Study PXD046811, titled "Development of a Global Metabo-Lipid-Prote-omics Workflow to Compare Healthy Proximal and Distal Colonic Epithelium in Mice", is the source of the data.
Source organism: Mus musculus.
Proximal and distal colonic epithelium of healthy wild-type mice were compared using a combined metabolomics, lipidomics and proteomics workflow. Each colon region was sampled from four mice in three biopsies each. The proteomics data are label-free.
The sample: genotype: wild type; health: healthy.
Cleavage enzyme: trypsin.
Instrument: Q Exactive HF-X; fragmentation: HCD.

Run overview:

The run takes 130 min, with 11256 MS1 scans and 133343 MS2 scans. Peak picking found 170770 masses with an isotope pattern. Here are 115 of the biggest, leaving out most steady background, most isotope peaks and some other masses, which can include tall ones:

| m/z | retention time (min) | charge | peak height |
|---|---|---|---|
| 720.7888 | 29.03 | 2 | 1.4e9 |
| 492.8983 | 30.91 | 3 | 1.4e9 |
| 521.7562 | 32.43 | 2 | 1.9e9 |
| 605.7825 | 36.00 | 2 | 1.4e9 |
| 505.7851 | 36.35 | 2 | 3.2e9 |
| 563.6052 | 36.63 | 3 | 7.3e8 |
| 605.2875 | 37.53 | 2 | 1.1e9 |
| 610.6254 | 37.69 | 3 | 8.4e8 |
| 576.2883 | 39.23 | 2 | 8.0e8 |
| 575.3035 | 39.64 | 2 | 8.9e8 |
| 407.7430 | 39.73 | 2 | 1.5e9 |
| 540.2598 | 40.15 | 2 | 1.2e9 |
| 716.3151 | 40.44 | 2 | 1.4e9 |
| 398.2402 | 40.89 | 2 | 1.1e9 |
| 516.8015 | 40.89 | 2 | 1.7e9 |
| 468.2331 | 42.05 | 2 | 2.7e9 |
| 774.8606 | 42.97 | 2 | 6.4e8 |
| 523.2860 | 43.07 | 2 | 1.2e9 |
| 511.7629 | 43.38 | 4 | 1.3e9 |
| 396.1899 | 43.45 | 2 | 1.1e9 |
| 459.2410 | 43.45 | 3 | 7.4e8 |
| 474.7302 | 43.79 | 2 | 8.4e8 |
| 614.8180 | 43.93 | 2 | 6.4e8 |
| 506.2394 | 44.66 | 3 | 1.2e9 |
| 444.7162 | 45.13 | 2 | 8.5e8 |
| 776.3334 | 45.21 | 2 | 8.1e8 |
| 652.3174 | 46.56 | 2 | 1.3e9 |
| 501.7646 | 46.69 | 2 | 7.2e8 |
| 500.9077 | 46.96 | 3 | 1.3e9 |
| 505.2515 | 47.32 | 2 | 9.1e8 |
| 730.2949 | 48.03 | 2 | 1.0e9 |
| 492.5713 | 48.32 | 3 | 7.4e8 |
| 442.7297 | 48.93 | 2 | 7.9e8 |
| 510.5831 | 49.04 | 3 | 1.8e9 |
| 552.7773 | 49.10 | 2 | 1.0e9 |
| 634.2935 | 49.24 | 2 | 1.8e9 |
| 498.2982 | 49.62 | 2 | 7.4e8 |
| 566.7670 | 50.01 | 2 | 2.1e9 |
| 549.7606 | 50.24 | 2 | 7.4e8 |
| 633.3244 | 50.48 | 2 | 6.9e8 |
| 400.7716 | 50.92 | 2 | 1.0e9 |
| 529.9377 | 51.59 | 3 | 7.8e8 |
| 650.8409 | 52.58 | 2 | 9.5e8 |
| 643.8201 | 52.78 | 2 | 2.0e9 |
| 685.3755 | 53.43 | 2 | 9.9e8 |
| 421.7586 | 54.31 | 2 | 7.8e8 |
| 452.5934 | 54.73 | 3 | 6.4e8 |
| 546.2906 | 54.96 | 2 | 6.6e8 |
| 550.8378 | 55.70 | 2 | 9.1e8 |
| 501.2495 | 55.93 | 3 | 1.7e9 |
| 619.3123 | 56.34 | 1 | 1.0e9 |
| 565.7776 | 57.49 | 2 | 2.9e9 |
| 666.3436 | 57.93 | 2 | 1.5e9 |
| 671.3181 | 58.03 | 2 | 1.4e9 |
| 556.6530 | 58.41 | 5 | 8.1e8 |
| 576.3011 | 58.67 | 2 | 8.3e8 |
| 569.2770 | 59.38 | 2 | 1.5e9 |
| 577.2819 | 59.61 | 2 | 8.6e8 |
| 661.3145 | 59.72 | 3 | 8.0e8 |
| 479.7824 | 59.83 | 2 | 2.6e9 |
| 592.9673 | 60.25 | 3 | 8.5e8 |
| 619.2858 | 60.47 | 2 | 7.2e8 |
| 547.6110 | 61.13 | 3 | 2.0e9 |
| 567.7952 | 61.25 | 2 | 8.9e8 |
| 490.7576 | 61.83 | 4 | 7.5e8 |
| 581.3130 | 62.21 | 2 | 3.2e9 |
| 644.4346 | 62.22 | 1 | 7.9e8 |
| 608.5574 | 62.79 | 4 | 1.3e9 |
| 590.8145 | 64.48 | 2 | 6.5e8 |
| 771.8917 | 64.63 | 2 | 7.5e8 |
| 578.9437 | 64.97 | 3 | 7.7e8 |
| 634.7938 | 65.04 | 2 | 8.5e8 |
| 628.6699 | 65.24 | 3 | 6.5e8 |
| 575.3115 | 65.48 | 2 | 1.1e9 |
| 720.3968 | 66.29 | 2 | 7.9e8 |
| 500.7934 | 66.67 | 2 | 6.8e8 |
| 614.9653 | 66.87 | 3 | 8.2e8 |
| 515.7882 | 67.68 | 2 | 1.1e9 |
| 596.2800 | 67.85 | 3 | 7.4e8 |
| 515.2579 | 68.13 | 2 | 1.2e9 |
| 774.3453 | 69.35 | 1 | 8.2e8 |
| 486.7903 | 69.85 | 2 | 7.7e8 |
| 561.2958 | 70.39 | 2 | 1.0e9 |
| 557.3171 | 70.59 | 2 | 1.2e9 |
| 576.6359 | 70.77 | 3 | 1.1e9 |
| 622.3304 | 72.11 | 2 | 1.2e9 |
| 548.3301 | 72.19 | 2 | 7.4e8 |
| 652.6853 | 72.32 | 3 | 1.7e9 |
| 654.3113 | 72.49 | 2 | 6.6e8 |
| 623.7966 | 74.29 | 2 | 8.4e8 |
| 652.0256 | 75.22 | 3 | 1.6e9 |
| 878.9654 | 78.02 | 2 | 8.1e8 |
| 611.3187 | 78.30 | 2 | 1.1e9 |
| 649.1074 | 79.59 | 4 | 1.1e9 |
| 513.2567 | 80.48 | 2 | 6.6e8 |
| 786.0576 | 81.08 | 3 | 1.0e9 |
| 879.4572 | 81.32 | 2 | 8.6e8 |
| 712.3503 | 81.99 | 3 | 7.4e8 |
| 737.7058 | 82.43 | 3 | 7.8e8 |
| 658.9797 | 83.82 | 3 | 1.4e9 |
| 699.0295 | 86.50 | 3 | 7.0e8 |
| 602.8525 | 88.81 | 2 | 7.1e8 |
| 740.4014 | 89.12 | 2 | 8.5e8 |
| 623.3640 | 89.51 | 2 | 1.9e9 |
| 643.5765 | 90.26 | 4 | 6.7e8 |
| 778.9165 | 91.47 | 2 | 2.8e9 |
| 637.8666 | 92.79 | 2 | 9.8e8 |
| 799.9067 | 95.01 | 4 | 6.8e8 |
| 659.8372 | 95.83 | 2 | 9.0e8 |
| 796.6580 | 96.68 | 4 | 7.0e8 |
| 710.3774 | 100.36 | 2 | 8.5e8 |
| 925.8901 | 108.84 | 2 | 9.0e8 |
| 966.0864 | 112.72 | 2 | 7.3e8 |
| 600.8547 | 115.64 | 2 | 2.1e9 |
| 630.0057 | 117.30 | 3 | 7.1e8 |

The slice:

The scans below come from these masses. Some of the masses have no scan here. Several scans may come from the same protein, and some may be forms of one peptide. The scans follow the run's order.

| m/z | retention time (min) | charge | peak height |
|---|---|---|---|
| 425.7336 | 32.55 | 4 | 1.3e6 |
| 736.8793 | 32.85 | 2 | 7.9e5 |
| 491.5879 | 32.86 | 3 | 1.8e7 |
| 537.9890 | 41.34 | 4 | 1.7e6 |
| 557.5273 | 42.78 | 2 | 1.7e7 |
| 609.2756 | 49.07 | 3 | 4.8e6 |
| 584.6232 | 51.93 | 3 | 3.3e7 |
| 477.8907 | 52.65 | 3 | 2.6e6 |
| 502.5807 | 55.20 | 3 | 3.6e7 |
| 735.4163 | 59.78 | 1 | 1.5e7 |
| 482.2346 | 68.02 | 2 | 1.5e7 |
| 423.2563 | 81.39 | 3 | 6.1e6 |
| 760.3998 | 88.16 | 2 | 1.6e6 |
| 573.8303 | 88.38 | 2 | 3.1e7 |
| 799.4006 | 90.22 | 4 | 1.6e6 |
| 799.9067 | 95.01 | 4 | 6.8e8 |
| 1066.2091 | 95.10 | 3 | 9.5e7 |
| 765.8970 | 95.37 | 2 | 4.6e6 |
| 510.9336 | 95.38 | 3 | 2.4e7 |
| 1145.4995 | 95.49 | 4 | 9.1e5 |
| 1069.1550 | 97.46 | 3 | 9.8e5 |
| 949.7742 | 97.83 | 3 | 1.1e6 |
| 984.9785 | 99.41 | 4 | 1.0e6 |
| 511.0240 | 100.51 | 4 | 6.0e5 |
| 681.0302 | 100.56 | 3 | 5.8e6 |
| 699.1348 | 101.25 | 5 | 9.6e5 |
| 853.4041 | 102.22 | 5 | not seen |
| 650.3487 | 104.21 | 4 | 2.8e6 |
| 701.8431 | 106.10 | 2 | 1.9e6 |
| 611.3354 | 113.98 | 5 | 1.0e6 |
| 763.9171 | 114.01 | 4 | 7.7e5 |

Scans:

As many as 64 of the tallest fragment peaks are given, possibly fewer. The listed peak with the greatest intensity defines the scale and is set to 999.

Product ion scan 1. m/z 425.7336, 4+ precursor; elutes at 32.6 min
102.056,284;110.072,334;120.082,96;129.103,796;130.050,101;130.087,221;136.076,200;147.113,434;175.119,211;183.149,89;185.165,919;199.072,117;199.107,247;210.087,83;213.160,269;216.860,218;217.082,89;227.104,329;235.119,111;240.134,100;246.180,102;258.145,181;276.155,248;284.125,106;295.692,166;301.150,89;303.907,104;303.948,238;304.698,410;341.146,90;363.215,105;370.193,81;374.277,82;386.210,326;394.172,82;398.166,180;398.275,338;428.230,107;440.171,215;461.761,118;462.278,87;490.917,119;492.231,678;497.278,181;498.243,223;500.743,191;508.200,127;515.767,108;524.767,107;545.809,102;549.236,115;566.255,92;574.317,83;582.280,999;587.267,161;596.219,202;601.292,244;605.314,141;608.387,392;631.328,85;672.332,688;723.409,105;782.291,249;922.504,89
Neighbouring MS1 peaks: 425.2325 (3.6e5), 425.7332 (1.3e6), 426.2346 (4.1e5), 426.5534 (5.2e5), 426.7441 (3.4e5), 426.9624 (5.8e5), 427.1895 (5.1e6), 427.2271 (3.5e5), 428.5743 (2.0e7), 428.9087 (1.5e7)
Labelled peaks:
mz,ion
102.06,imm E
110.07,imm H
129.10,y1-H2O
130.09,y1-NH3
147.11,y1
185.17,a2
213.16,b2
240.13,int. PAA
246.18,y2
304.70,y5++
341.15,int. PEN
363.22,int. PHK
374.28,y3
398.17,int. PENG
461.76,y8++
497.28,y9++
545.81,y10++
566.26,int. PENGPA
574.32,y11++
608.39,y5
631.33,y12++
723.41,y6
922.50,y8
Sequence: VIPENGPAAQDPHKVK (near certain, 99%)
From: 2-oxoglutarate dehydrogenase complex component E1 (Ogdh, Q60597)

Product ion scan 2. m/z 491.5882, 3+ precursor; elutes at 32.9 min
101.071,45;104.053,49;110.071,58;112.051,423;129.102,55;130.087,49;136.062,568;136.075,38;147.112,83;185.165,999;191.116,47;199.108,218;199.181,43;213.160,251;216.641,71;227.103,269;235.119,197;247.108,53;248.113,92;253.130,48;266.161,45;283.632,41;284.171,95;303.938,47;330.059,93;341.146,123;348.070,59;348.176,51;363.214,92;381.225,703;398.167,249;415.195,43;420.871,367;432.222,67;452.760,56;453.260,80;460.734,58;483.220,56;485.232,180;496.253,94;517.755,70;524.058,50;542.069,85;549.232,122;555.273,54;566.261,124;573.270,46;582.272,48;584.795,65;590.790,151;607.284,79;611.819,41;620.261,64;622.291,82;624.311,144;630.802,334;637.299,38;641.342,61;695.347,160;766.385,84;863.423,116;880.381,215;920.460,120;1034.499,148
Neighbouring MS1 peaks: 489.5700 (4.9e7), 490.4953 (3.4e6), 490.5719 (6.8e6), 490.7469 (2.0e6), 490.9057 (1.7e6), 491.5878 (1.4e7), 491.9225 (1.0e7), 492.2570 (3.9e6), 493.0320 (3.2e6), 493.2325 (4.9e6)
Compared with scan 1, this peptide measures about 227.16 Da lighter. The peaks in common include that scan's b2 and y1. Moved by the same mass, divided by the ion's charge: that scan's y5 to 381.23 (y3 here), y5++ to 191.12 (y3++ here), y6 to 496.25 (y4 here), y8 to 695.35 (y6 here), y8++ to 348.18 (y6++ here).
Labelled peaks:
mz,ion
101.07,imm Q
110.07,imm H
129.10,y1-H2O
130.09,y1-NH3
147.11,y1
185.17,a2
191.12,y3++
199.11,int. PE-CO
213.16,b2
227.10,int. PE
235.12,int. PH
266.16,y2-H2O
284.17,y2
341.15,int. PEN
348.18,y6++
363.21,y3-H2O
381.23,y3
398.17,int. PENG
420.87,y12+++
432.22,y8++
460.73,y9++
483.22,int. PAAQD
496.25,y4
517.76,y10++
566.26,int. PENGPA
573.27,y11-H2O++
582.27,y11++
607.28,y5-NH3
622.29,y12-NH3++
624.31,y5
630.80,y12++
695.35,y6
766.39,y7
920.46,y9
1034.50,y10
Sequence: VIPENGPAAQDPHK (near certain, 99%)
From: 2-oxoglutarate dehydrogenase complex component E1 (Ogdh, Q60597)

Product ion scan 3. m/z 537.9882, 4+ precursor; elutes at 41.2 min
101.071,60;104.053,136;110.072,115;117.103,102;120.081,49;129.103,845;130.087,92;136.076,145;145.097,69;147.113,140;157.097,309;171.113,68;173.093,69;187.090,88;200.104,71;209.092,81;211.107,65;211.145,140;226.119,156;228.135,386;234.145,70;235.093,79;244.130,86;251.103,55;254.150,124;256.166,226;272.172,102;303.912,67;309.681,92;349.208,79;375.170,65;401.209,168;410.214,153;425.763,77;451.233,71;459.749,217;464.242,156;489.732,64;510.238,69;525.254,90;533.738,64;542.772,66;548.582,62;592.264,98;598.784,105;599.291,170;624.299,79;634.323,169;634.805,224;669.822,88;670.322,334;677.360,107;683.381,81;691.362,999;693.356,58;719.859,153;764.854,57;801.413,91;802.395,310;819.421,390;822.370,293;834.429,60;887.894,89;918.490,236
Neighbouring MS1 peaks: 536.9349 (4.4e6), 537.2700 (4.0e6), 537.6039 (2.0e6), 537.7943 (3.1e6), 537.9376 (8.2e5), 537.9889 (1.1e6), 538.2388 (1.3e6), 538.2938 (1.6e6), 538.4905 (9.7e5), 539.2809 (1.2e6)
Labelled peaks:
mz,ion
104.05,imm M
110.07,imm H
129.10,y1-H2O
130.09,y1-NH3
136.08,imm Y
147.11,y1
226.12,b2-H2O
244.13,b2
309.68,y5++
375.17,b3
510.24,y13+++
533.74,p-NH3++++
542.77,y9++
548.58,y14+++
592.26,y15+++
624.30,y10++
764.85,y13++
822.37,y14++
834.43,y7
887.89,y15++
Sequence: DKMMN[Deamidated]GSHYSYSESRVEK (near certain, 98%)
From: Parkinson disease protein 7 homolog (Park7, Q99LX0)

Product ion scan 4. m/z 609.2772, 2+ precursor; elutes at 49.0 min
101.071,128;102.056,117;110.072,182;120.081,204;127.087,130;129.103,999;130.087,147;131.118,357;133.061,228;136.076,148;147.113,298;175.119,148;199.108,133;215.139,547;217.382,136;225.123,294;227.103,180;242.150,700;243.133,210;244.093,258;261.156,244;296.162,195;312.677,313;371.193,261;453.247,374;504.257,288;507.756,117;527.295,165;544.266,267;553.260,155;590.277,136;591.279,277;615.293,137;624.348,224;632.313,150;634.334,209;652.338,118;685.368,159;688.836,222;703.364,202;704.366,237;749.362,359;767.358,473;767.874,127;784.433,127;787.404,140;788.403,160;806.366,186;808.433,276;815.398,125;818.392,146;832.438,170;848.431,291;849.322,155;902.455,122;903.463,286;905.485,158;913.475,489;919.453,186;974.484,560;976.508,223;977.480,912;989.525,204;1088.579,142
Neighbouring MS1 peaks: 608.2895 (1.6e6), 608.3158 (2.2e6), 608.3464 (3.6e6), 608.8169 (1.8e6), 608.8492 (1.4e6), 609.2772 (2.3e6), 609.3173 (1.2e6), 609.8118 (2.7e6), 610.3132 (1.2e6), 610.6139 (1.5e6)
Labelled peaks:
mz,ion
101.07,imm Q
129.10,y1-H2O
130.09,y1-NH3
147.11,y1
244.09,b2
261.16,y2
504.26,y4
615.29,y5-NH3
632.31,y5
Sequence: N[Deamidated]QDNLQGWNK (toss-up, 60%); NQ[Deamidated]DNLQGWNK (long shot, 10%); another sequence or form (long shot, 30%)
From: UMP-CMP kinase (Cmpk1, Q9DBP5), if the peptide is right

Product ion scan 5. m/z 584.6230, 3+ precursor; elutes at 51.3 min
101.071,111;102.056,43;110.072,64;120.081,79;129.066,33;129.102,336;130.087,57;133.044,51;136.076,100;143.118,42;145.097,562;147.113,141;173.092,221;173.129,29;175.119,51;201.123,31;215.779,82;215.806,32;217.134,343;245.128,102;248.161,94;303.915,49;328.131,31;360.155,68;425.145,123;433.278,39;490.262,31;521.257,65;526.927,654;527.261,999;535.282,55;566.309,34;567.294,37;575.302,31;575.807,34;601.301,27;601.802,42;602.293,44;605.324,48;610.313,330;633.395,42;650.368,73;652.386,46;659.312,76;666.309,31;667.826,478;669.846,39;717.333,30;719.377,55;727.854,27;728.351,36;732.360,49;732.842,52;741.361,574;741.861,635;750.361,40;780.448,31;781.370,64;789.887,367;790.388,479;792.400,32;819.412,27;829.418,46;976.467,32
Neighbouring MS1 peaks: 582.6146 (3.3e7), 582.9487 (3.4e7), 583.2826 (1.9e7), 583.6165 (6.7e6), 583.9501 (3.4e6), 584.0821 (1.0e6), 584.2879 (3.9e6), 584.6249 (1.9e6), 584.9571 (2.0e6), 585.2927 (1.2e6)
Labelled peaks:
mz,ion
101.07,imm Q
120.08,imm F
129.10,y1-H2O
130.09,y1-NH3
145.10,a2
147.11,y1
173.09,b2
248.16,y2
360.16,int. PFD
490.26,y4
526.93,y13+++
527.26,y13+++ M+1
601.80,y10-NH3++
610.31,y10++
659.31,y11-NH3++
667.83,y11++
732.36,y6
732.84,y12-NH3++
741.36,y12++
741.86,y12++ M+1
750.36,int. PFDSRF
781.37,y13-NH3++
789.89,y13++
790.39,y13++ M+1
829.42,y7
Sequence: TAPFDSRFPNQNQTK with an M+1 precursor (very likely, 90%)
From: Cytochrome c oxidase subunit 6B1 (Cox6b1, P56391)

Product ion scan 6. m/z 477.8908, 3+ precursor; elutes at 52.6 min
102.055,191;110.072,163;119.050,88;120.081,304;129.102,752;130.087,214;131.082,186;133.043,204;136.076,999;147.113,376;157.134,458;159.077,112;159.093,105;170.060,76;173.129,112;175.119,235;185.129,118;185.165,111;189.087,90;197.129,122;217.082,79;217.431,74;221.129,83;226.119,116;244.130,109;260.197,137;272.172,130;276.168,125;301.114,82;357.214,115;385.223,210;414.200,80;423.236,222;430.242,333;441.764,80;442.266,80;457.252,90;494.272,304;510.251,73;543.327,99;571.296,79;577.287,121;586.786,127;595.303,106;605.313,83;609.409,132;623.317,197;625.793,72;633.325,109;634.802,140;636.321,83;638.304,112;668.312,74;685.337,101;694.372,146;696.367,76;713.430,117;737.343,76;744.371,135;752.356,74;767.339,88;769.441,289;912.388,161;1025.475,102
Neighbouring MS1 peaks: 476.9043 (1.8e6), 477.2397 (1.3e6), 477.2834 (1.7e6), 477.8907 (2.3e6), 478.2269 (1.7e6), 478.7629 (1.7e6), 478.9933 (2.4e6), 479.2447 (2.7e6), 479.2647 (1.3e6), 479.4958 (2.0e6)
Labelled peaks:
mz,ion
102.06,imm E
120.08,imm F
133.04,imm C(cam)
136.08,imm Y
175.12,y1
276.17,y2
357.21,int. DKI
423.24,y3
494.27,y4
577.29,y9++
623.32,y5
625.79,y10-H2O++
634.80,y10++
752.36,y6
912.39,y7
1025.48,y8
Sequence: YDKIC[Carbamidomethyl]EEAFTR (near certain, 99%)
From: 2-oxoglutarate dehydrogenase complex component E1 (Ogdh, Q60597)

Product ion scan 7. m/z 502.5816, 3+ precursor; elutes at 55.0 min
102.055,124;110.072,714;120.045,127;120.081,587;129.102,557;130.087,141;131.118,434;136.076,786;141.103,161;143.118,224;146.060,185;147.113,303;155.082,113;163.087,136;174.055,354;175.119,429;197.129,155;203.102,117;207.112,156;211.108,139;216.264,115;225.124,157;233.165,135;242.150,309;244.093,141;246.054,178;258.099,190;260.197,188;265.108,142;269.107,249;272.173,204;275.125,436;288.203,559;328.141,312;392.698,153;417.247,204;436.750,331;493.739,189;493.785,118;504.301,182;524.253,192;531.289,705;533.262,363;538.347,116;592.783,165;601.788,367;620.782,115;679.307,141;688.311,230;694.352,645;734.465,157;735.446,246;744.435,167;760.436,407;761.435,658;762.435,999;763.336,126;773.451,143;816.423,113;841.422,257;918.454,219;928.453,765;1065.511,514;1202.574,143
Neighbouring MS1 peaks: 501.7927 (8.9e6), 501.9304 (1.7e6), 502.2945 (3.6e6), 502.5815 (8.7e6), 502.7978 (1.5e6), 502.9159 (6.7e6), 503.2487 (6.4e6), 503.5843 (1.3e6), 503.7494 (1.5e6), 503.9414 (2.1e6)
Labelled peaks:
mz,ion
102.06,imm E
110.07,imm H
120.08,imm F
136.08,imm Y
175.12,y1
244.09,int. NE
275.13,int. HH
288.20,y2
328.14,int. W[Trp->Kynurenin]H
417.25,y3
524.25,y8-H2O++
531.29,y4
533.26,y8++
592.78,y9-H2O++
601.79,y9++
688.31,y10-NH3++
694.35,y5
841.42,y6
928.45,y7
1065.51,y8
1202.57,y9
Sequence: IW[Trp->Kynurenin]HHSFYNELR (very likely, 90%)
From: Actin, aortic smooth muscle (Acta2, P62737) (or a close relative)

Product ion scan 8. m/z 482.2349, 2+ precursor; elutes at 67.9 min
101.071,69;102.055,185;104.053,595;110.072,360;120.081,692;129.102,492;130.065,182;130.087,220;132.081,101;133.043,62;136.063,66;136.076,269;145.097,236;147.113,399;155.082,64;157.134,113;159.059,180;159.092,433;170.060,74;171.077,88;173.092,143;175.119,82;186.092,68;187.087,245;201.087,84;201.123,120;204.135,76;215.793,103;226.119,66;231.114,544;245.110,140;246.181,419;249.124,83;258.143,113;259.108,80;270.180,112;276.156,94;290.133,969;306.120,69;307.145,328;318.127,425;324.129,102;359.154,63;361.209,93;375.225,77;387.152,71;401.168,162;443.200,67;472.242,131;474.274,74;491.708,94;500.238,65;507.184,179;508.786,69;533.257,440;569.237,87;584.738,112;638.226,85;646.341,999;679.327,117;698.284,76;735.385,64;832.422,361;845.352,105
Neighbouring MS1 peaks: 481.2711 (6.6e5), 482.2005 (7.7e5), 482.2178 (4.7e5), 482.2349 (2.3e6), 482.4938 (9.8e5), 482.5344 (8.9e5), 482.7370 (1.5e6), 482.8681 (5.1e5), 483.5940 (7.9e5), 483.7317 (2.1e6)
Labelled peaks:
mz,ion
104.05,imm M
129.10,y1-H2O
130.09,y1-NH3
147.11,y1
159.09,imm W
246.18,y2
290.13,a2
318.13,b2
361.21,y3
387.15,int. GDDV
401.17,int. LGDD
533.26,y5
646.34,y6
832.42,y7
Sequence: MWLGDDVK (near certain, 99%)
From: Bifunctional UDP-N-acetylglucosamine 2-epimerase/N-acetylmannosamine kinase (Gne, Q91WG8)

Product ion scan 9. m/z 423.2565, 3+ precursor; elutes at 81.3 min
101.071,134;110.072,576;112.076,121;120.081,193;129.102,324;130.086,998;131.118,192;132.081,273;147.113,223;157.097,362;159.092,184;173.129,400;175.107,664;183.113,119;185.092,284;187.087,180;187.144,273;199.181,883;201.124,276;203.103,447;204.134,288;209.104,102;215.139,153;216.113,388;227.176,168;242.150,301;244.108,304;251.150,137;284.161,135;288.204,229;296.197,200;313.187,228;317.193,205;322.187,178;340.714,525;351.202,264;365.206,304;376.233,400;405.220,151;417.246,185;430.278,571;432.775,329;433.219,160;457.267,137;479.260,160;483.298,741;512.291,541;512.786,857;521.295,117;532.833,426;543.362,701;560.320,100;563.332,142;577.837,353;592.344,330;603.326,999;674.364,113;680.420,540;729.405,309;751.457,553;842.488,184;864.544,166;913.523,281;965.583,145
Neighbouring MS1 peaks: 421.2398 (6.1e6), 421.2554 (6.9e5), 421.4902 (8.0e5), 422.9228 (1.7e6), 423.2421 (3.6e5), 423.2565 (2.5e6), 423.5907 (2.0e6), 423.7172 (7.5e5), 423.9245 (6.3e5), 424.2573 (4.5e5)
Labelled peaks:
mz,ion
101.07,imm Q
110.07,imm H
120.08,imm F
129.10,y1-H2O
130.09,y1-NH3
147.11,y1
199.18,a2
204.13,y2
227.18,b2
313.19,int. LQA
322.19,int. ALH
351.20,y3
365.21,y6++
457.27,y8++
479.26,y4
512.79,y9-NH3++
521.30,y9++
577.84,y10++
592.34,y5
729.41,y6
842.49,y7
913.52,y8
Sequence: ILQALHLQFGK (near certain, 99%)
From: Bifunctional UDP-N-acetylglucosamine 2-epimerase/N-acetylmannosamine kinase (Gne, Q91WG8)

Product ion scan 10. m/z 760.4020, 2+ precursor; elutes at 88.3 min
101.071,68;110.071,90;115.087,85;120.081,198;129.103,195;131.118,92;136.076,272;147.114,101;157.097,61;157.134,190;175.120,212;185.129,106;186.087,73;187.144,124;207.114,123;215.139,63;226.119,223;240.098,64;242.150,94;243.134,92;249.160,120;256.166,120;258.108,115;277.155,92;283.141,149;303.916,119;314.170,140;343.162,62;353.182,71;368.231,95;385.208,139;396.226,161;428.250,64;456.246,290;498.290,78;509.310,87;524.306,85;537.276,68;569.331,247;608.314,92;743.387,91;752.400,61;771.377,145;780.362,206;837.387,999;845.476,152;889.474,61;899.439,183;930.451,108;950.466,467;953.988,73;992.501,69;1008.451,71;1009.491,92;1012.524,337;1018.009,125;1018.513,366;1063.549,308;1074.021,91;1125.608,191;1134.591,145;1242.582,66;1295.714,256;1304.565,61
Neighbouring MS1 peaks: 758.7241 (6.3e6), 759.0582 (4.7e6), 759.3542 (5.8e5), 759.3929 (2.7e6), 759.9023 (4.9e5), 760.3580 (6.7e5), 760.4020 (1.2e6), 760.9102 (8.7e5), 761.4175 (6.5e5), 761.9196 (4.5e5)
Labelled peaks: none
Sequence: no reliable match

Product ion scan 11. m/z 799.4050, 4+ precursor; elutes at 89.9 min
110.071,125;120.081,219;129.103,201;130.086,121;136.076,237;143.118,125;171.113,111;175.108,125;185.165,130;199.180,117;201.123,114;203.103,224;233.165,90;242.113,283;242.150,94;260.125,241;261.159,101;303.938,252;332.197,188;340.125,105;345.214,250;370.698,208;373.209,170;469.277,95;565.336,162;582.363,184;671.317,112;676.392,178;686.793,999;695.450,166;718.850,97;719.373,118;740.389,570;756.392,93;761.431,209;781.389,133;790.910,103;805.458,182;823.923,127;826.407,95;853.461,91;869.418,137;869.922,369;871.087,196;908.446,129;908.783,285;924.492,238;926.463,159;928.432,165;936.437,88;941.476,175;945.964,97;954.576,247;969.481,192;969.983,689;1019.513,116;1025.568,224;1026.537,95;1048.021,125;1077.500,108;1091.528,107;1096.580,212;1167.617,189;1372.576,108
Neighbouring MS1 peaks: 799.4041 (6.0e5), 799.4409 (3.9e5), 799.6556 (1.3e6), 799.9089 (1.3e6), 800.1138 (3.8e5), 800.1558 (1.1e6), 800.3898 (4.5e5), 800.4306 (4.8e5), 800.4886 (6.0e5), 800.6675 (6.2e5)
Labelled peaks:
mz,ion
110.07,imm H
136.08,imm Y
175.11,a2
203.10,b2
242.11,b3-H2O
260.13,b3
345.21,a4
370.70,y6++
373.21,b4
676.39,y6-CH4SO
718.85,y12++
740.39,y6
823.92,y14++
908.45,y25+++
908.78,y25+++ M+1
941.48,y26+++
Sequence: TTGIVLDSGDGVT[Dehydrated]HNVPIYEGYALPHAIM[Oxidation]R (long shot, 10%); TTGIVLDS[Dehydrated]GDGVTHNVPIYEGYALPHAIM[Oxidation]R (long shot, 10%); TTGIVLD[Dehydrated]SGDGVTHNVPIYEGYALPHAIM[Oxidation]R (long shot, 10%); TTGIVLDSGD[Dehydrated]GVTHNVPIYEGYALPHAIM[Oxidation]R (long shot, 10%); another sequence or form (toss-up, 60%)
From: Actin, aortic smooth muscle (Acta2, P62737) (or a close relative), if the peptide is right

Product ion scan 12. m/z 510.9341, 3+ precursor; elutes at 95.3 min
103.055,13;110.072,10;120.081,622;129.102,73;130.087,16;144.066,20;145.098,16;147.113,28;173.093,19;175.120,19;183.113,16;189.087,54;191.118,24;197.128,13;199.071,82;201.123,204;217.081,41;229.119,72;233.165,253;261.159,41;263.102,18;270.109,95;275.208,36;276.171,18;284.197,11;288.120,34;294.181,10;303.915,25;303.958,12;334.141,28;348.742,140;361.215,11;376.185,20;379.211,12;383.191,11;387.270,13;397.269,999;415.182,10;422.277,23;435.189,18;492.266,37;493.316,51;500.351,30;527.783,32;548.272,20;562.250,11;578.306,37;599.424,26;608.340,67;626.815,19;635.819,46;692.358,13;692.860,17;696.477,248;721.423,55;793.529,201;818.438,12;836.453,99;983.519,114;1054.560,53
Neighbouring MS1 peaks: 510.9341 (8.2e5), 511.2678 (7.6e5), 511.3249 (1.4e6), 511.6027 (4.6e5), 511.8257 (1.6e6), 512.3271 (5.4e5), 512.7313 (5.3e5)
Labelled peaks:
mz,ion
120.08,imm F
129.10,y1-H2O
130.09,y1-NH3
147.11,y1
233.17,a2
261.16,b2
270.11,int. DTA-H2O
275.21,y2
288.12,int. DTA
334.14,int. AFD
361.22,y6++
376.19,b3
415.18,int. DLDA
422.28,y3
435.19,int. DTAF
492.27,y8++
493.32,y4
527.78,y9++
548.27,b5
578.31,y10++
608.34,y5
626.82,y11-H2O++
635.82,y11++
692.36,y12++
692.86,y12++ M+1
721.42,y6
818.44,y7-H2O
836.45,y7
983.52,y8
1054.56,y9
Sequence: FLDTAFDLDAFKK (near certain, 99%)
From: 2-oxoglutarate dehydrogenase complex component E1 (Ogdh, Q60597)
Likely interfering peptide: DLPPVLLVR, charge 2, m/z 511.32; its peaks: y1 175.12, b2 229.12, y3 387.27, y5 599.42, y6 696.48, y7 793.53

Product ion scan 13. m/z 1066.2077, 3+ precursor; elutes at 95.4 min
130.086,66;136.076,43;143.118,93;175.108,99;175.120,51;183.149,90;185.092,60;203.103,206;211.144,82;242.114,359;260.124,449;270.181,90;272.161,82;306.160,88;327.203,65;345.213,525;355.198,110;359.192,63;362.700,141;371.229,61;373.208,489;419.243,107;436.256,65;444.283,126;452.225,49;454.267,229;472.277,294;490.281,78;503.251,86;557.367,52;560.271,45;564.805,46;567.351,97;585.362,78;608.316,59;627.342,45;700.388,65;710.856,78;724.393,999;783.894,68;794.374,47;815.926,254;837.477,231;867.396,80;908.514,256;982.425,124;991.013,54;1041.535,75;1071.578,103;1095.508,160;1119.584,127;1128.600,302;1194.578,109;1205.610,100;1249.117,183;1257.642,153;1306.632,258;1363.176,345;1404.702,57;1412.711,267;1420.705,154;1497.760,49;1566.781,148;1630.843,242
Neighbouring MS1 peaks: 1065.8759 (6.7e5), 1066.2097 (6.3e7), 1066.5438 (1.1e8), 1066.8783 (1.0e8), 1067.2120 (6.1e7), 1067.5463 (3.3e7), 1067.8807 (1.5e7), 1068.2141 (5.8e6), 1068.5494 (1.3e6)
Labelled peaks:
mz,ion
136.08,imm Y
175.11,a2
175.12,y1
183.15,int. PI-CO
185.09,b2-H2O
203.10,b2
211.14,int. PI
242.11,b3-H2O
260.12,b3
270.18,int. GIV
272.16,int. TGI
306.16,y2
345.21,a4
355.20,b4-H2O
362.70,y6++
371.23,int. TGIV
373.21,b4
419.24,y3
444.28,a5
452.23,int. VTHN
454.27,b5-H2O
472.28,b5
490.28,y4
503.25,int. PIYE
557.37,a6
560.27,int. PIYEG
564.81,y10++
567.35,b6-H2O
585.36,b6
627.34,y5
700.39,b7
710.86,y12++
724.39,y6
783.89,b16++
815.93,y14++
837.48,y7
908.51,y8
991.01,y17++
1041.54,y18++
1071.58,y9
1119.58,y20++
1128.60,y10
1205.61,y22++
1249.12,y23++
1257.64,y11
1306.63,y24++
1363.18,y25++
1412.71,y26++
1420.71,y12
1497.76,y28++
1566.78,b16
1630.84,y14
Sequence: TTGIVLDSGDGVTHNVPIYEGYALPHAIMR (near certain, 99%)
From: Actin, aortic smooth muscle (Acta2, P62737) (or a close relative)

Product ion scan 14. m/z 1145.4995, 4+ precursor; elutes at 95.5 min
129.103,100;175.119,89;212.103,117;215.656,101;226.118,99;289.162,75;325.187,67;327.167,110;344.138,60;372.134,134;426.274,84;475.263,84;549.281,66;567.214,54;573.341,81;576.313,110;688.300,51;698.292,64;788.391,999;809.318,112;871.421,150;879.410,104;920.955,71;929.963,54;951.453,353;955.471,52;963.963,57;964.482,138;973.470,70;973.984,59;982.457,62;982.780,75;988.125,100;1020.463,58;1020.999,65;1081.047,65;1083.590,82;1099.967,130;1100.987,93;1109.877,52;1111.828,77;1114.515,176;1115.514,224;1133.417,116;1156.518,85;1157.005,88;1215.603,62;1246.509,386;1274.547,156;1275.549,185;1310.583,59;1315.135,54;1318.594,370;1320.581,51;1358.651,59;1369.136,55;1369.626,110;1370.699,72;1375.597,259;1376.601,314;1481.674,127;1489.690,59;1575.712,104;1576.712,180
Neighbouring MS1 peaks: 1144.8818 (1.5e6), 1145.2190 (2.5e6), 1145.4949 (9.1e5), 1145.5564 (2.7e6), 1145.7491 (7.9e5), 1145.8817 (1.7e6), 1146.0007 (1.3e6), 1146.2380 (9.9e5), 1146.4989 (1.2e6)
Labelled peaks:
mz,ion
175.12,y1
325.19,int. LPN
327.17,int. PQT
372.13,int. PNC[Carbamidomethyl]
549.28,y4
567.21,b9++
698.29,int. PNC[Carbamidomethyl]PQT
809.32,b13++
879.41,y22+++
988.13,y25+++
1099.97,y18++
1111.83,y28+++
1133.42,b9
1156.52,y19++
1246.51,b10
1318.59,y22++
1369.14,y23++
1369.63,y23++ M+1
1481.67,y25++
Sequence: MPFC[Carbamidomethyl]EHMAELPNC[Carbamidomethyl]PQTPNLIC[Carbamidomethyl]GTDGLTYENEC[Carbamidomethyl]HLC[Carbamidomethyl]LTR (toss-up, 60%); another sequence or form (toss-up, 40%)
From: Serine protease inhibitor Kazal-type 4 (Spink4, O35679), if the peptide is right

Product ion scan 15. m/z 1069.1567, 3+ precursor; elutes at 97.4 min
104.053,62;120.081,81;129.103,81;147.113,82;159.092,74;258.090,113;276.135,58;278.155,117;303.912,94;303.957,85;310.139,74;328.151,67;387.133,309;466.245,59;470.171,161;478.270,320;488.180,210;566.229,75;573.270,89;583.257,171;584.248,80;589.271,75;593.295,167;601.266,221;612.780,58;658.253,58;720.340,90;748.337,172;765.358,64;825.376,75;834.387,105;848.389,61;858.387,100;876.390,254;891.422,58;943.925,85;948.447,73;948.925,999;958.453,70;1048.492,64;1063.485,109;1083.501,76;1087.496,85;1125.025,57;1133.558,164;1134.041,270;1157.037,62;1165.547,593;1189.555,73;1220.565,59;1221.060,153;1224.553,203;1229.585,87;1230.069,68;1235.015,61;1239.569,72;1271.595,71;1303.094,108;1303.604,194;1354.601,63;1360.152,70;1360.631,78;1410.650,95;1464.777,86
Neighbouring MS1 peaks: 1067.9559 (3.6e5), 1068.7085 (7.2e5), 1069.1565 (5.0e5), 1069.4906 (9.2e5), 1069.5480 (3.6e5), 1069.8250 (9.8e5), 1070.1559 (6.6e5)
Labelled peaks:
mz,ion
104.05,imm M
120.08,imm F
129.10,y1-H2O
147.11,y1
258.09,b2
276.14,int. FQ
278.16,y2
310.14,int. PET-H2O
328.15,int. PET
387.13,b3
470.17,b4-H2O
478.27,y4
488.18,b4
573.27,a5
583.26,b5-H2O
593.30,y5
601.27,b5
612.78,y10++
720.34,a6
748.34,b6
858.39,b7-H2O
876.39,b7
958.45,y8
1063.49,p-NH3+++
1087.50,y9
1165.55,y21++
1220.57,y22-H2O++
1221.06,y22-NH3++
1224.55,y10
1303.09,y23++
1303.60,b11-NH3
1360.63,b12-NH3
Sequence: C[Carbamidomethyl]PETLFQPSFIGM[Oxidation]ESAGIHETTYN[Deamidated]SIMK (likely, 70%); C[Carbamidomethyl]PETLFQP[Oxidation]SFIGMESAGIHETTYN[Deamidated]SIMK (long shot, 20%)
From: Actin, aortic smooth muscle (Acta2, P62737) (or a close relative)

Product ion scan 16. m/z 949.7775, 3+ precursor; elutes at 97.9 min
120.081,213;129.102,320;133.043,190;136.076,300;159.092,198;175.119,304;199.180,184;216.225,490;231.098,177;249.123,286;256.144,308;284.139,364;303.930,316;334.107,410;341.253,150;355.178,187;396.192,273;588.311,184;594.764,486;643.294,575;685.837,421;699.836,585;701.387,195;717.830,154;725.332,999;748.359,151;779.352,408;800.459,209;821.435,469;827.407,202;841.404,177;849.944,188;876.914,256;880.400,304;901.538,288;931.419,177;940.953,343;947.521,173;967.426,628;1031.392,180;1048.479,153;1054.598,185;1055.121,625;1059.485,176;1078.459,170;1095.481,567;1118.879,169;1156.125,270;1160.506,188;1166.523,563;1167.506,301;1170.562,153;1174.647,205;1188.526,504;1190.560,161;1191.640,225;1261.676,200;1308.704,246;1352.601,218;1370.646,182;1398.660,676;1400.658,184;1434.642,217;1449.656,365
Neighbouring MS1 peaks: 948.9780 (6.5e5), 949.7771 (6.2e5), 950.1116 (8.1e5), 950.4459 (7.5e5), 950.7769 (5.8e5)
Labelled peaks:
mz,ion
159.09,imm W
175.12,y1
256.14,int. PW-CO
284.14,int. PW
355.18,int. PWA
594.76,b9++
643.29,b10++
699.84,b11++
725.33,y13++
748.36,b12++
779.35,y7
841.40,b13++
876.91,b14++
880.40,y8
931.42,b7
940.95,b15++
967.43,y9
1059.49,b8
1078.46,y10-NH3
1095.48,y10
1166.52,y11
1188.53,b9
1352.60,y12
1398.66,b11
1449.66,y13
Sequence: C[Pyro-carbamidomethyl]ILTWHHQEPLPWAQSTGNQMSSR (likely, 65%); another sequence or form (long shot, 35%)
From: Gephyrin (Gphn, Q8BUV3), if the peptide is right

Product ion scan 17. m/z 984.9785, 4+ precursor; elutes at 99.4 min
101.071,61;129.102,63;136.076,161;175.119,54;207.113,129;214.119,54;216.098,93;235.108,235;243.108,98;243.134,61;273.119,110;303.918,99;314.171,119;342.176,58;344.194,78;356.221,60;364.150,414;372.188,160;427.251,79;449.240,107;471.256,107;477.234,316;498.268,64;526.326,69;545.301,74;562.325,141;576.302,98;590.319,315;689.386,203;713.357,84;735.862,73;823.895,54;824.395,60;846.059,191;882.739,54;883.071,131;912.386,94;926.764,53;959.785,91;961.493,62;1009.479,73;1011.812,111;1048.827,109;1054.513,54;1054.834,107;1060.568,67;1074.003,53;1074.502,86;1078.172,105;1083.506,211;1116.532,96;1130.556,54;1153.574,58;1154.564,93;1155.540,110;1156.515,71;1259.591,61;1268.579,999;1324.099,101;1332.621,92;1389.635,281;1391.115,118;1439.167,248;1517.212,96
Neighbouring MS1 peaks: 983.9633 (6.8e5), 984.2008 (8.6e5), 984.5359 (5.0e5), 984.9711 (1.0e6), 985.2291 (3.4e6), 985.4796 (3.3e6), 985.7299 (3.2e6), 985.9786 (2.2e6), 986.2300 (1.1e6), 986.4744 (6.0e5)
Labelled peaks:
mz,ion
101.07,imm Q
136.08,imm Y
175.12,y1
207.11,a2
214.12,int. VN
216.10,int. SQ
235.11,b2
243.11,int. NQ
243.13,int. EL
273.12,int. SQG
314.17,int. AEL
342.18,int. VNQ
356.22,int. ELL
364.15,b3
372.19,int. VSQG
449.24,a4
477.23,b4
562.33,a5
590.32,b5
689.39,b6
823.90,y13++
824.40,y13++ M+1
846.06,y20+++
912.39,y7
926.76,y22+++
959.79,y23+++
961.49,b9
1009.48,y16++
1011.81,y25+++
1054.51,y26+++
1060.57,b10
1074.00,y17++
1074.50,y17++ M+1
1083.51,y27+++
1116.53,y28+++
1153.57,y9
1155.54,y18++
1259.59,y20-H2O++
1268.58,y10
1324.10,y21-NH3++
1332.62,y21++
1389.64,y22++
1439.17,y23++
1517.21,y25++
Sequence: YAELLVSQGVVNQPEYEEEISKYDKIC[Carbamidomethyl]EEAFTR (near certain, 99%)
From: 2-oxoglutarate dehydrogenase complex component E1 (Ogdh, Q60597)

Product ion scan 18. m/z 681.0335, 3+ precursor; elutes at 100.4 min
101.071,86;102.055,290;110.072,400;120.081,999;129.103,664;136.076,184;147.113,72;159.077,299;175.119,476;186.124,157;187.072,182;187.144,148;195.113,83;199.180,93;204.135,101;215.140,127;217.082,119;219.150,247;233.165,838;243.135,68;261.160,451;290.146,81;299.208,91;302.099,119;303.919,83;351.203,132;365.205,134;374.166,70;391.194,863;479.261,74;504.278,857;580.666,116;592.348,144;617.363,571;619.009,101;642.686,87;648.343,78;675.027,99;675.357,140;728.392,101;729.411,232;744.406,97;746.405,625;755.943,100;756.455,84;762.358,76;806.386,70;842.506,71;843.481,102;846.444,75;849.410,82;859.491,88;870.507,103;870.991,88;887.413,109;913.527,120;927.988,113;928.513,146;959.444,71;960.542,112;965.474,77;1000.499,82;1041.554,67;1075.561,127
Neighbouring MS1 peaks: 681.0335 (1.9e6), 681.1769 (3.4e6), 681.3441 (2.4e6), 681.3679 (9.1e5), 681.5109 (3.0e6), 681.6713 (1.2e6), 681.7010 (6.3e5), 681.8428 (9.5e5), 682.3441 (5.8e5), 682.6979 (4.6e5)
Relative to scan 9, this peptide measures about 773.33 Da heavier. The peaks in common include that scan's y1, y2, y3, y4, y5, y6, y6++ and y8. Shifted by that mass: that scan's b2 to 1000.50 (b9 here).
Labelled peaks:
mz,ion
101.07,imm Q
110.07,imm H
120.08,imm F
129.10,y1-H2O
147.11,y1
159.08,a2
186.12,y2-H2O
187.07,b2
204.14,y2
302.10,b3
351.20,y3
365.21,y6++
479.26,y4
580.67,y15+++
592.35,y5
619.01,y16+++
642.69,y17+++
675.03,p-H2O+++
675.36,p-NH3+++
729.41,y6
755.94,y13++
887.41,b8
913.53,y8
1000.50,b9
Sequence: DADTQDKILQALHLQFGK (very likely, 90%)
From: Bifunctional UDP-N-acetylglucosamine 2-epimerase/N-acetylmannosamine kinase (Gne, Q91WG8)

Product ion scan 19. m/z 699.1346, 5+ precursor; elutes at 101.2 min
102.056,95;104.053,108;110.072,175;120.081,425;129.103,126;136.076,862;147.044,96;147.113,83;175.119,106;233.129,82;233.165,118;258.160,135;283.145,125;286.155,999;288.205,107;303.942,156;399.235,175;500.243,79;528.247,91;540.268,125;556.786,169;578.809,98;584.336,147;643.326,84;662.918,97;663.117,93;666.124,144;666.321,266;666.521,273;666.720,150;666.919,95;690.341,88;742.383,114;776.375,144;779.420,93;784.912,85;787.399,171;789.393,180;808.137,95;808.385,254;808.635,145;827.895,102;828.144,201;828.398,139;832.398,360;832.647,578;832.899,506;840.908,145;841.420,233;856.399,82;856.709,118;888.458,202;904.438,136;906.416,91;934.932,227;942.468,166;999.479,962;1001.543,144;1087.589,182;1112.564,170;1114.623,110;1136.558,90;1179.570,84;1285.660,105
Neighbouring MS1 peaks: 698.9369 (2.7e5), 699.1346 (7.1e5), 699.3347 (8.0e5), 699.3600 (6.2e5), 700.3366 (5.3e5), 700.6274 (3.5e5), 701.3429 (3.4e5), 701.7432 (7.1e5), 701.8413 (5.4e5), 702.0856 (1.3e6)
Labelled peaks:
mz,ion
102.06,imm E
104.05,imm M
110.07,imm H
120.08,imm F
129.10,y1-H2O
136.08,imm Y
147.11,y1
776.38,y14++
832.40,b14-NH3++
832.90,b14-NH3++ M+1
840.91,b14++
904.44,b7
906.42,b15++
934.93,y17++
1179.57,b9
Sequence: FRC[Carbamidomethyl]PETLFQPSFIGMESAGIHETTYNSIMK (toss-up, 60%); another sequence or form (toss-up, 40%)
From: Actin, aortic smooth muscle (Acta2, P62737) (or a close relative), if the peptide is right

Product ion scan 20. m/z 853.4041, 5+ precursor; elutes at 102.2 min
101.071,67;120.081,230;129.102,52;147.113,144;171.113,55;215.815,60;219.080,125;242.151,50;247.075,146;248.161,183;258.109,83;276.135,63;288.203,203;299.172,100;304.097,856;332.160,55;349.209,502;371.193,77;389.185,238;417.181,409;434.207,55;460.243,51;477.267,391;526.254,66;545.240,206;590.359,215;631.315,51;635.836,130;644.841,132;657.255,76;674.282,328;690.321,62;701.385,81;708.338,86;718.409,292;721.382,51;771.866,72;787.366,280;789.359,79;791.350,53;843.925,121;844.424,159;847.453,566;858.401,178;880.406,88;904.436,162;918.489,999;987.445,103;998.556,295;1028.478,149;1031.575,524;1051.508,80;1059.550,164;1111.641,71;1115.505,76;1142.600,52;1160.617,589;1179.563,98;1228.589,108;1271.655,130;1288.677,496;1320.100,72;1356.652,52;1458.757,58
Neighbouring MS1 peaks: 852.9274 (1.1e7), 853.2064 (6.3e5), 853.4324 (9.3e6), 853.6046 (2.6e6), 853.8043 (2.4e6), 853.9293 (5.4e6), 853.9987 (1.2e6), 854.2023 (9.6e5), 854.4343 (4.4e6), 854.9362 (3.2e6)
Labelled peaks:
mz,ion
101.07,imm Q
120.08,imm F
288.20,y2
460.24,y7++
526.25,b8++
791.35,b6
904.44,b7
1051.51,b8
1115.51,b29+++
1179.56,b9
Sequence: FRC[Carbamidomethyl]PETLFQPSFIGMESAGIHETTYN[Ammonia-loss]SIM[Oxidation]KC[Carbamidomethyl]DIDIR (long shot, 20%); FRC[Carbamidomethyl]PETLFQP[Oxidation]SFIGMESAGIHETTYN[Ammonia-loss]SIMKC[Carbamidomethyl]DIDIR (long shot, 5%); FRC[Carbamidomethyl]PETLFQPSFIGM[Oxidation]ESAGIHETTYN[Ammonia-loss]SIMKC[Carbamidomethyl]DIDIR (long shot, 5%); another sequence or form (likely, 70%)
From: Actin, aortic smooth muscle (Acta2, P62737) (or a close relative), if the peptide is right

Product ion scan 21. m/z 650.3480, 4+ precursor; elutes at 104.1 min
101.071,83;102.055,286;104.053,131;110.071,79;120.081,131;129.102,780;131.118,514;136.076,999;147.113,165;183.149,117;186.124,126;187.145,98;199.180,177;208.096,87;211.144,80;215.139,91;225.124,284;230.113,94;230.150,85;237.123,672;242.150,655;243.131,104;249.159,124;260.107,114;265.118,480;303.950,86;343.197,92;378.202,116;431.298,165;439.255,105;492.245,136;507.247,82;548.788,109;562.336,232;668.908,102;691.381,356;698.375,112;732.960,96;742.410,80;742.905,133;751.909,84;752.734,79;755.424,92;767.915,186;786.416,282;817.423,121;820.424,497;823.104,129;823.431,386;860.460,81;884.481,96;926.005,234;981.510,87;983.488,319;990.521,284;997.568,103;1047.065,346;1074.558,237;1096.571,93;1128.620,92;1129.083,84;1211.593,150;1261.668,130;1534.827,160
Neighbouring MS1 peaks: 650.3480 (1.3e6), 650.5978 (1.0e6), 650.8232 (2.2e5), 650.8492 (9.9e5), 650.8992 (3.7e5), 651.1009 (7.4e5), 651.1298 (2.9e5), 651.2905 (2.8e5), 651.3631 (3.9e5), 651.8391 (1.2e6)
Labelled peaks:
mz,ion
101.07,imm Q
102.06,imm E
104.05,imm M
129.10,y1-H2O
136.08,imm Y
147.11,y1
183.15,int. PI-CO
186.12,int. GK
211.14,int. PI
225.12,b2-NH3
230.11,int. QT
230.15,int. TK
237.12,int. TY-CO
242.15,b2
265.12,int. TY
343.20,b3
378.20,int. TYL
431.30,y4
439.26,int. PIID
492.25,y8++
507.25,int. TYLE
548.79,y9++
562.34,y5
691.38,y6
698.38,y18+++
742.91,b13-H2O++
751.91,b13++
752.73,y19+++
767.92,y13++
786.42,y20+++
820.42,y7
926.01,y16++
981.51,y17-H2O++
983.49,y8
990.52,y17++
1047.07,y18++
1096.57,y9
1211.59,y10
1534.83,y13
Sequence: IQTYLESTKPIIDLYEEMGKVK (near certain, 99%)
From: UMP-CMP kinase (Cmpk1, Q9DBP5)

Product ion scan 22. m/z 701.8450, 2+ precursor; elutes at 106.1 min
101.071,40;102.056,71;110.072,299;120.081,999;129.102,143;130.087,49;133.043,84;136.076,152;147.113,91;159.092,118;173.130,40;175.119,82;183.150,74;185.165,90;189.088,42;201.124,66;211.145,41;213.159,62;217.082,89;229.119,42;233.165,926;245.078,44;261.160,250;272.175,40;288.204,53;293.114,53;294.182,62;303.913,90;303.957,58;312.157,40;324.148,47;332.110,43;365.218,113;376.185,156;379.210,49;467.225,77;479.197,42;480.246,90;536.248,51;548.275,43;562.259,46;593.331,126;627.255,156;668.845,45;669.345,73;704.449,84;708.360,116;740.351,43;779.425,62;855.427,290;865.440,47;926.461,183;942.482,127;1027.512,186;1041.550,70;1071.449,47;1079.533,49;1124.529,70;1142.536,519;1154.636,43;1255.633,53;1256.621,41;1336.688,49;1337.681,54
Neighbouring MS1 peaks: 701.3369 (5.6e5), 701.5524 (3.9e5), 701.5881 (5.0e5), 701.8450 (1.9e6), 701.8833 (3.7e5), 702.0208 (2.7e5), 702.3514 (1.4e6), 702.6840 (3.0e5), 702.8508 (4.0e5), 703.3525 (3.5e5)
Against scan 12, the neutral mass is about 128.11 Da lighter. Shared peaks include that scan's b2, b3, b5 and y1. Moved by the same mass: that scan's y4 to 365.22 (y3 here), y5 to 480.25 (y4 here), y6 to 593.33 (y5 here), y7 to 708.36 (y6 here), y8 to 855.43 (y7 here).
Labelled peaks:
mz,ion
120.08,imm F
129.10,y1-H2O
130.09,y1-NH3
147.11,y1
189.09,int. DT-CO
201.12,int. LD-CO
217.08,int. DT
229.12,int. LD
233.17,a2
261.16,b2
294.18,y2
365.22,y3
376.19,b3
480.25,y4
548.28,b5
593.33,y5
708.36,y6
855.43,y7
926.46,y8
1027.51,y9
1124.53,y10-H2O
1142.54,y10
1255.63,y11
Sequence: FLDTAFDLDAFK (very likely, 90%)
From: 2-oxoglutarate dehydrogenase complex component E1 (Ogdh, Q60597)
Likely interfering peptide: HDTLC[Carbamidomethyl]ISDEVYEWLVYTGHTHVK, charge 4, m/z 701.34; its peaks: b4 467.23, b5 627.26, y8 942.48, y9 1041.55, b9 1071.45, y10 1154.64

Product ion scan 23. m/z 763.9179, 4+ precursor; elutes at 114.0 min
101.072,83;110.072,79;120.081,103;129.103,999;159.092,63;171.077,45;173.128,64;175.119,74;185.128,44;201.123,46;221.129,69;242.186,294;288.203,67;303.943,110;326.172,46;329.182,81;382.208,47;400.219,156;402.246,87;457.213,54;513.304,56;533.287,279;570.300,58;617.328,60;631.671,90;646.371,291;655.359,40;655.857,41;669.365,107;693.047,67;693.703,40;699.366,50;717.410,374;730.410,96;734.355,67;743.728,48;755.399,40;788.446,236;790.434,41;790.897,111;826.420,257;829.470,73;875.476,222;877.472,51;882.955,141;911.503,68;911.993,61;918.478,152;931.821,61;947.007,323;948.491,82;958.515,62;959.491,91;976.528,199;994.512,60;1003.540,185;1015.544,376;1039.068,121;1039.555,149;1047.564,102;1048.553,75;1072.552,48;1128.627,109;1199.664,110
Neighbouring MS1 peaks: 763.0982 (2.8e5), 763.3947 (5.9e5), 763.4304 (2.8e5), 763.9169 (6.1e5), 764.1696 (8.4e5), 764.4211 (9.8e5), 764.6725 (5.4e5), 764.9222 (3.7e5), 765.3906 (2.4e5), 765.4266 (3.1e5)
Labelled peaks:
mz,ion
110.07,imm H
120.08,imm F
175.12,y1
185.13,int. AL
242.19,b2
288.20,y2
326.17,int. PDI
402.25,y3
457.21,int. PDIM
533.29,y4
570.30,b15+++
631.67,b17+++
646.37,y5
669.37,b18+++
693.05,b19+++
717.41,y6
788.45,y7
875.48,y8
947.01,b17++
958.52,y9-H2O
959.49,y9-NH3
976.53,y9
1003.54,b18++
1039.07,b19++
1047.56,y10
Sequence: LKPDIMIVHGDRFDALALATSAALMNIR (near certain, 99%)
From: Bifunctional UDP-N-acetylglucosamine 2-epimerase/N-acetylmannosamine kinase (Gne, Q91WG8)

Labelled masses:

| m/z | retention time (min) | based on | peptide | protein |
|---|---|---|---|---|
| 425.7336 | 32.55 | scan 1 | VIPENGPAAQDPHKVK | Ogdh |
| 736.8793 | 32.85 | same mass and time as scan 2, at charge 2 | VIPENGPAAQDPHK | Ogdh |
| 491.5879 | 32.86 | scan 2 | VIPENGPAAQDPHK | Ogdh |
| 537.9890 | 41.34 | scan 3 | DKMMN[Deamidated]GSHYSYSESRVEK | Park7 |
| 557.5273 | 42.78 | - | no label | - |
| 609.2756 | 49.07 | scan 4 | N[Deamidated]QDNLQGWNK (uncertain) | Cmpk1, if the peptide is right |
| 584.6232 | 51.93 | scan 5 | TAPFDSRFPNQNQTK with an M+1 precursor | Cox6b1 |
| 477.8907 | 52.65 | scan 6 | YDKIC[Carbamidomethyl]EEAFTR | Ogdh |
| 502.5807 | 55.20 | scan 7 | IW[Trp->Kynurenin]HHSFYNELR | Acta2 (or a close relative) |
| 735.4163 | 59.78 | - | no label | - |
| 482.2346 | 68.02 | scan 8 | MWLGDDVK | Gne |
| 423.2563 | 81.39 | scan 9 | ILQALHLQFGK | Gne |
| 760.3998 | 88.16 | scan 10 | no label | - |
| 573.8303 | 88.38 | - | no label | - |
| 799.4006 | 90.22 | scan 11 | TTGIVLDSGDGVT[Dehydrated]HNVPIYEGYALPHAIM[Oxidation]R (only a guess) | Acta2 (or a close relative), if the peptide is right |
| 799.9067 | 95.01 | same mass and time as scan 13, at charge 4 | TTGIVLDSGDGVTHNVPIYEGYALPHAIMR | Acta2 (or a close relative) |
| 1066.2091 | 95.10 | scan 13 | TTGIVLDSGDGVTHNVPIYEGYALPHAIMR | Acta2 (or a close relative) |
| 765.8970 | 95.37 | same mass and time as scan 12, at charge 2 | FLDTAFDLDAFKK | Ogdh |
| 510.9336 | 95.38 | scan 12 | FLDTAFDLDAFKK | Ogdh |
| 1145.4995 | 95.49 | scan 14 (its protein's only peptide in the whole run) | MPFC[Carbamidomethyl]EHMAELPNC[Carbamidomethyl]PQTPNLIC[Carbamidomethyl]GTDGLTYENEC[Carbamidomethyl]HLC[Carbamidomethyl]LTR (uncertain) | Spink4, if the peptide is right (rests on one peptide) |
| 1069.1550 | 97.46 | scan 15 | C[Carbamidomethyl]PETLFQPSFIGM[Oxidation]ESAGIHETTYN[Deamidated]SIMK (site uncertain) | Acta2 (or a close relative) |
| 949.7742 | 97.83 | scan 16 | C[Pyro-carbamidomethyl]ILTWHHQEPLPWAQSTGNQMSSR (uncertain) | Gphn, if the peptide is right |
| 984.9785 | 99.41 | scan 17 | YAELLVSQGVVNQPEYEEEISKYDKIC[Carbamidomethyl]EEAFTR | Ogdh |
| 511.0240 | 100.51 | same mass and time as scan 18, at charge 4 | DADTQDKILQALHLQFGK | Gne |
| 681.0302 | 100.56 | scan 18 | DADTQDKILQALHLQFGK | Gne |
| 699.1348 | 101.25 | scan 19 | FRC[Carbamidomethyl]PETLFQPSFIGMESAGIHETTYNSIMK (uncertain) | Acta2 (or a close relative), if the peptide is right |
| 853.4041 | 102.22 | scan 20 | FRC[Carbamidomethyl]PETLFQPSFIGMESAGIHETTYN[Ammonia-loss]SIM[Oxidation]KC[Carbamidomethyl]DIDIR (only a guess) | Acta2 (or a close relative), if the peptide is right |
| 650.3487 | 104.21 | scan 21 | IQTYLESTKPIIDLYEEMGKVK | Cmpk1 |
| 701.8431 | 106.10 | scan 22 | FLDTAFDLDAFK | Ogdh |
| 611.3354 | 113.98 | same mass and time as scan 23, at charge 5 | LKPDIMIVHGDRFDALALATSAALMNIR | Gne |
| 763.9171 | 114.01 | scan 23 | LKPDIMIVHGDRFDALALATSAALMNIR | Gne |

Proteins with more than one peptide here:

- Scans 1, 2, 6, 12, 17 and 22: 6 peptides of 2-oxoglutarate dehydrogenase complex component E1 (Ogdh, Q60597). These scans cover residues 540-572, 884-899 and 1009-1021 of its 1023 residues.
- Scans 7, 13 and 15: 3 peptides of Actin, aortic smooth muscle (Acta2, P62737). These scans cover residues 87-97, 150-179 and 259-286 of its 377 residues. Each could also come from a close relative. Scans 11, 19 and 20 may belong here too.
- Scans 8, 9, 18 and 23: 4 peptides of Bifunctional UDP-N-acetylglucosamine 2-epimerase/N-acetylmannosamine kinase (Gne, Q91WG8). These scans cover residues 102-129, 203-210 and 336-353 of its 722 residues.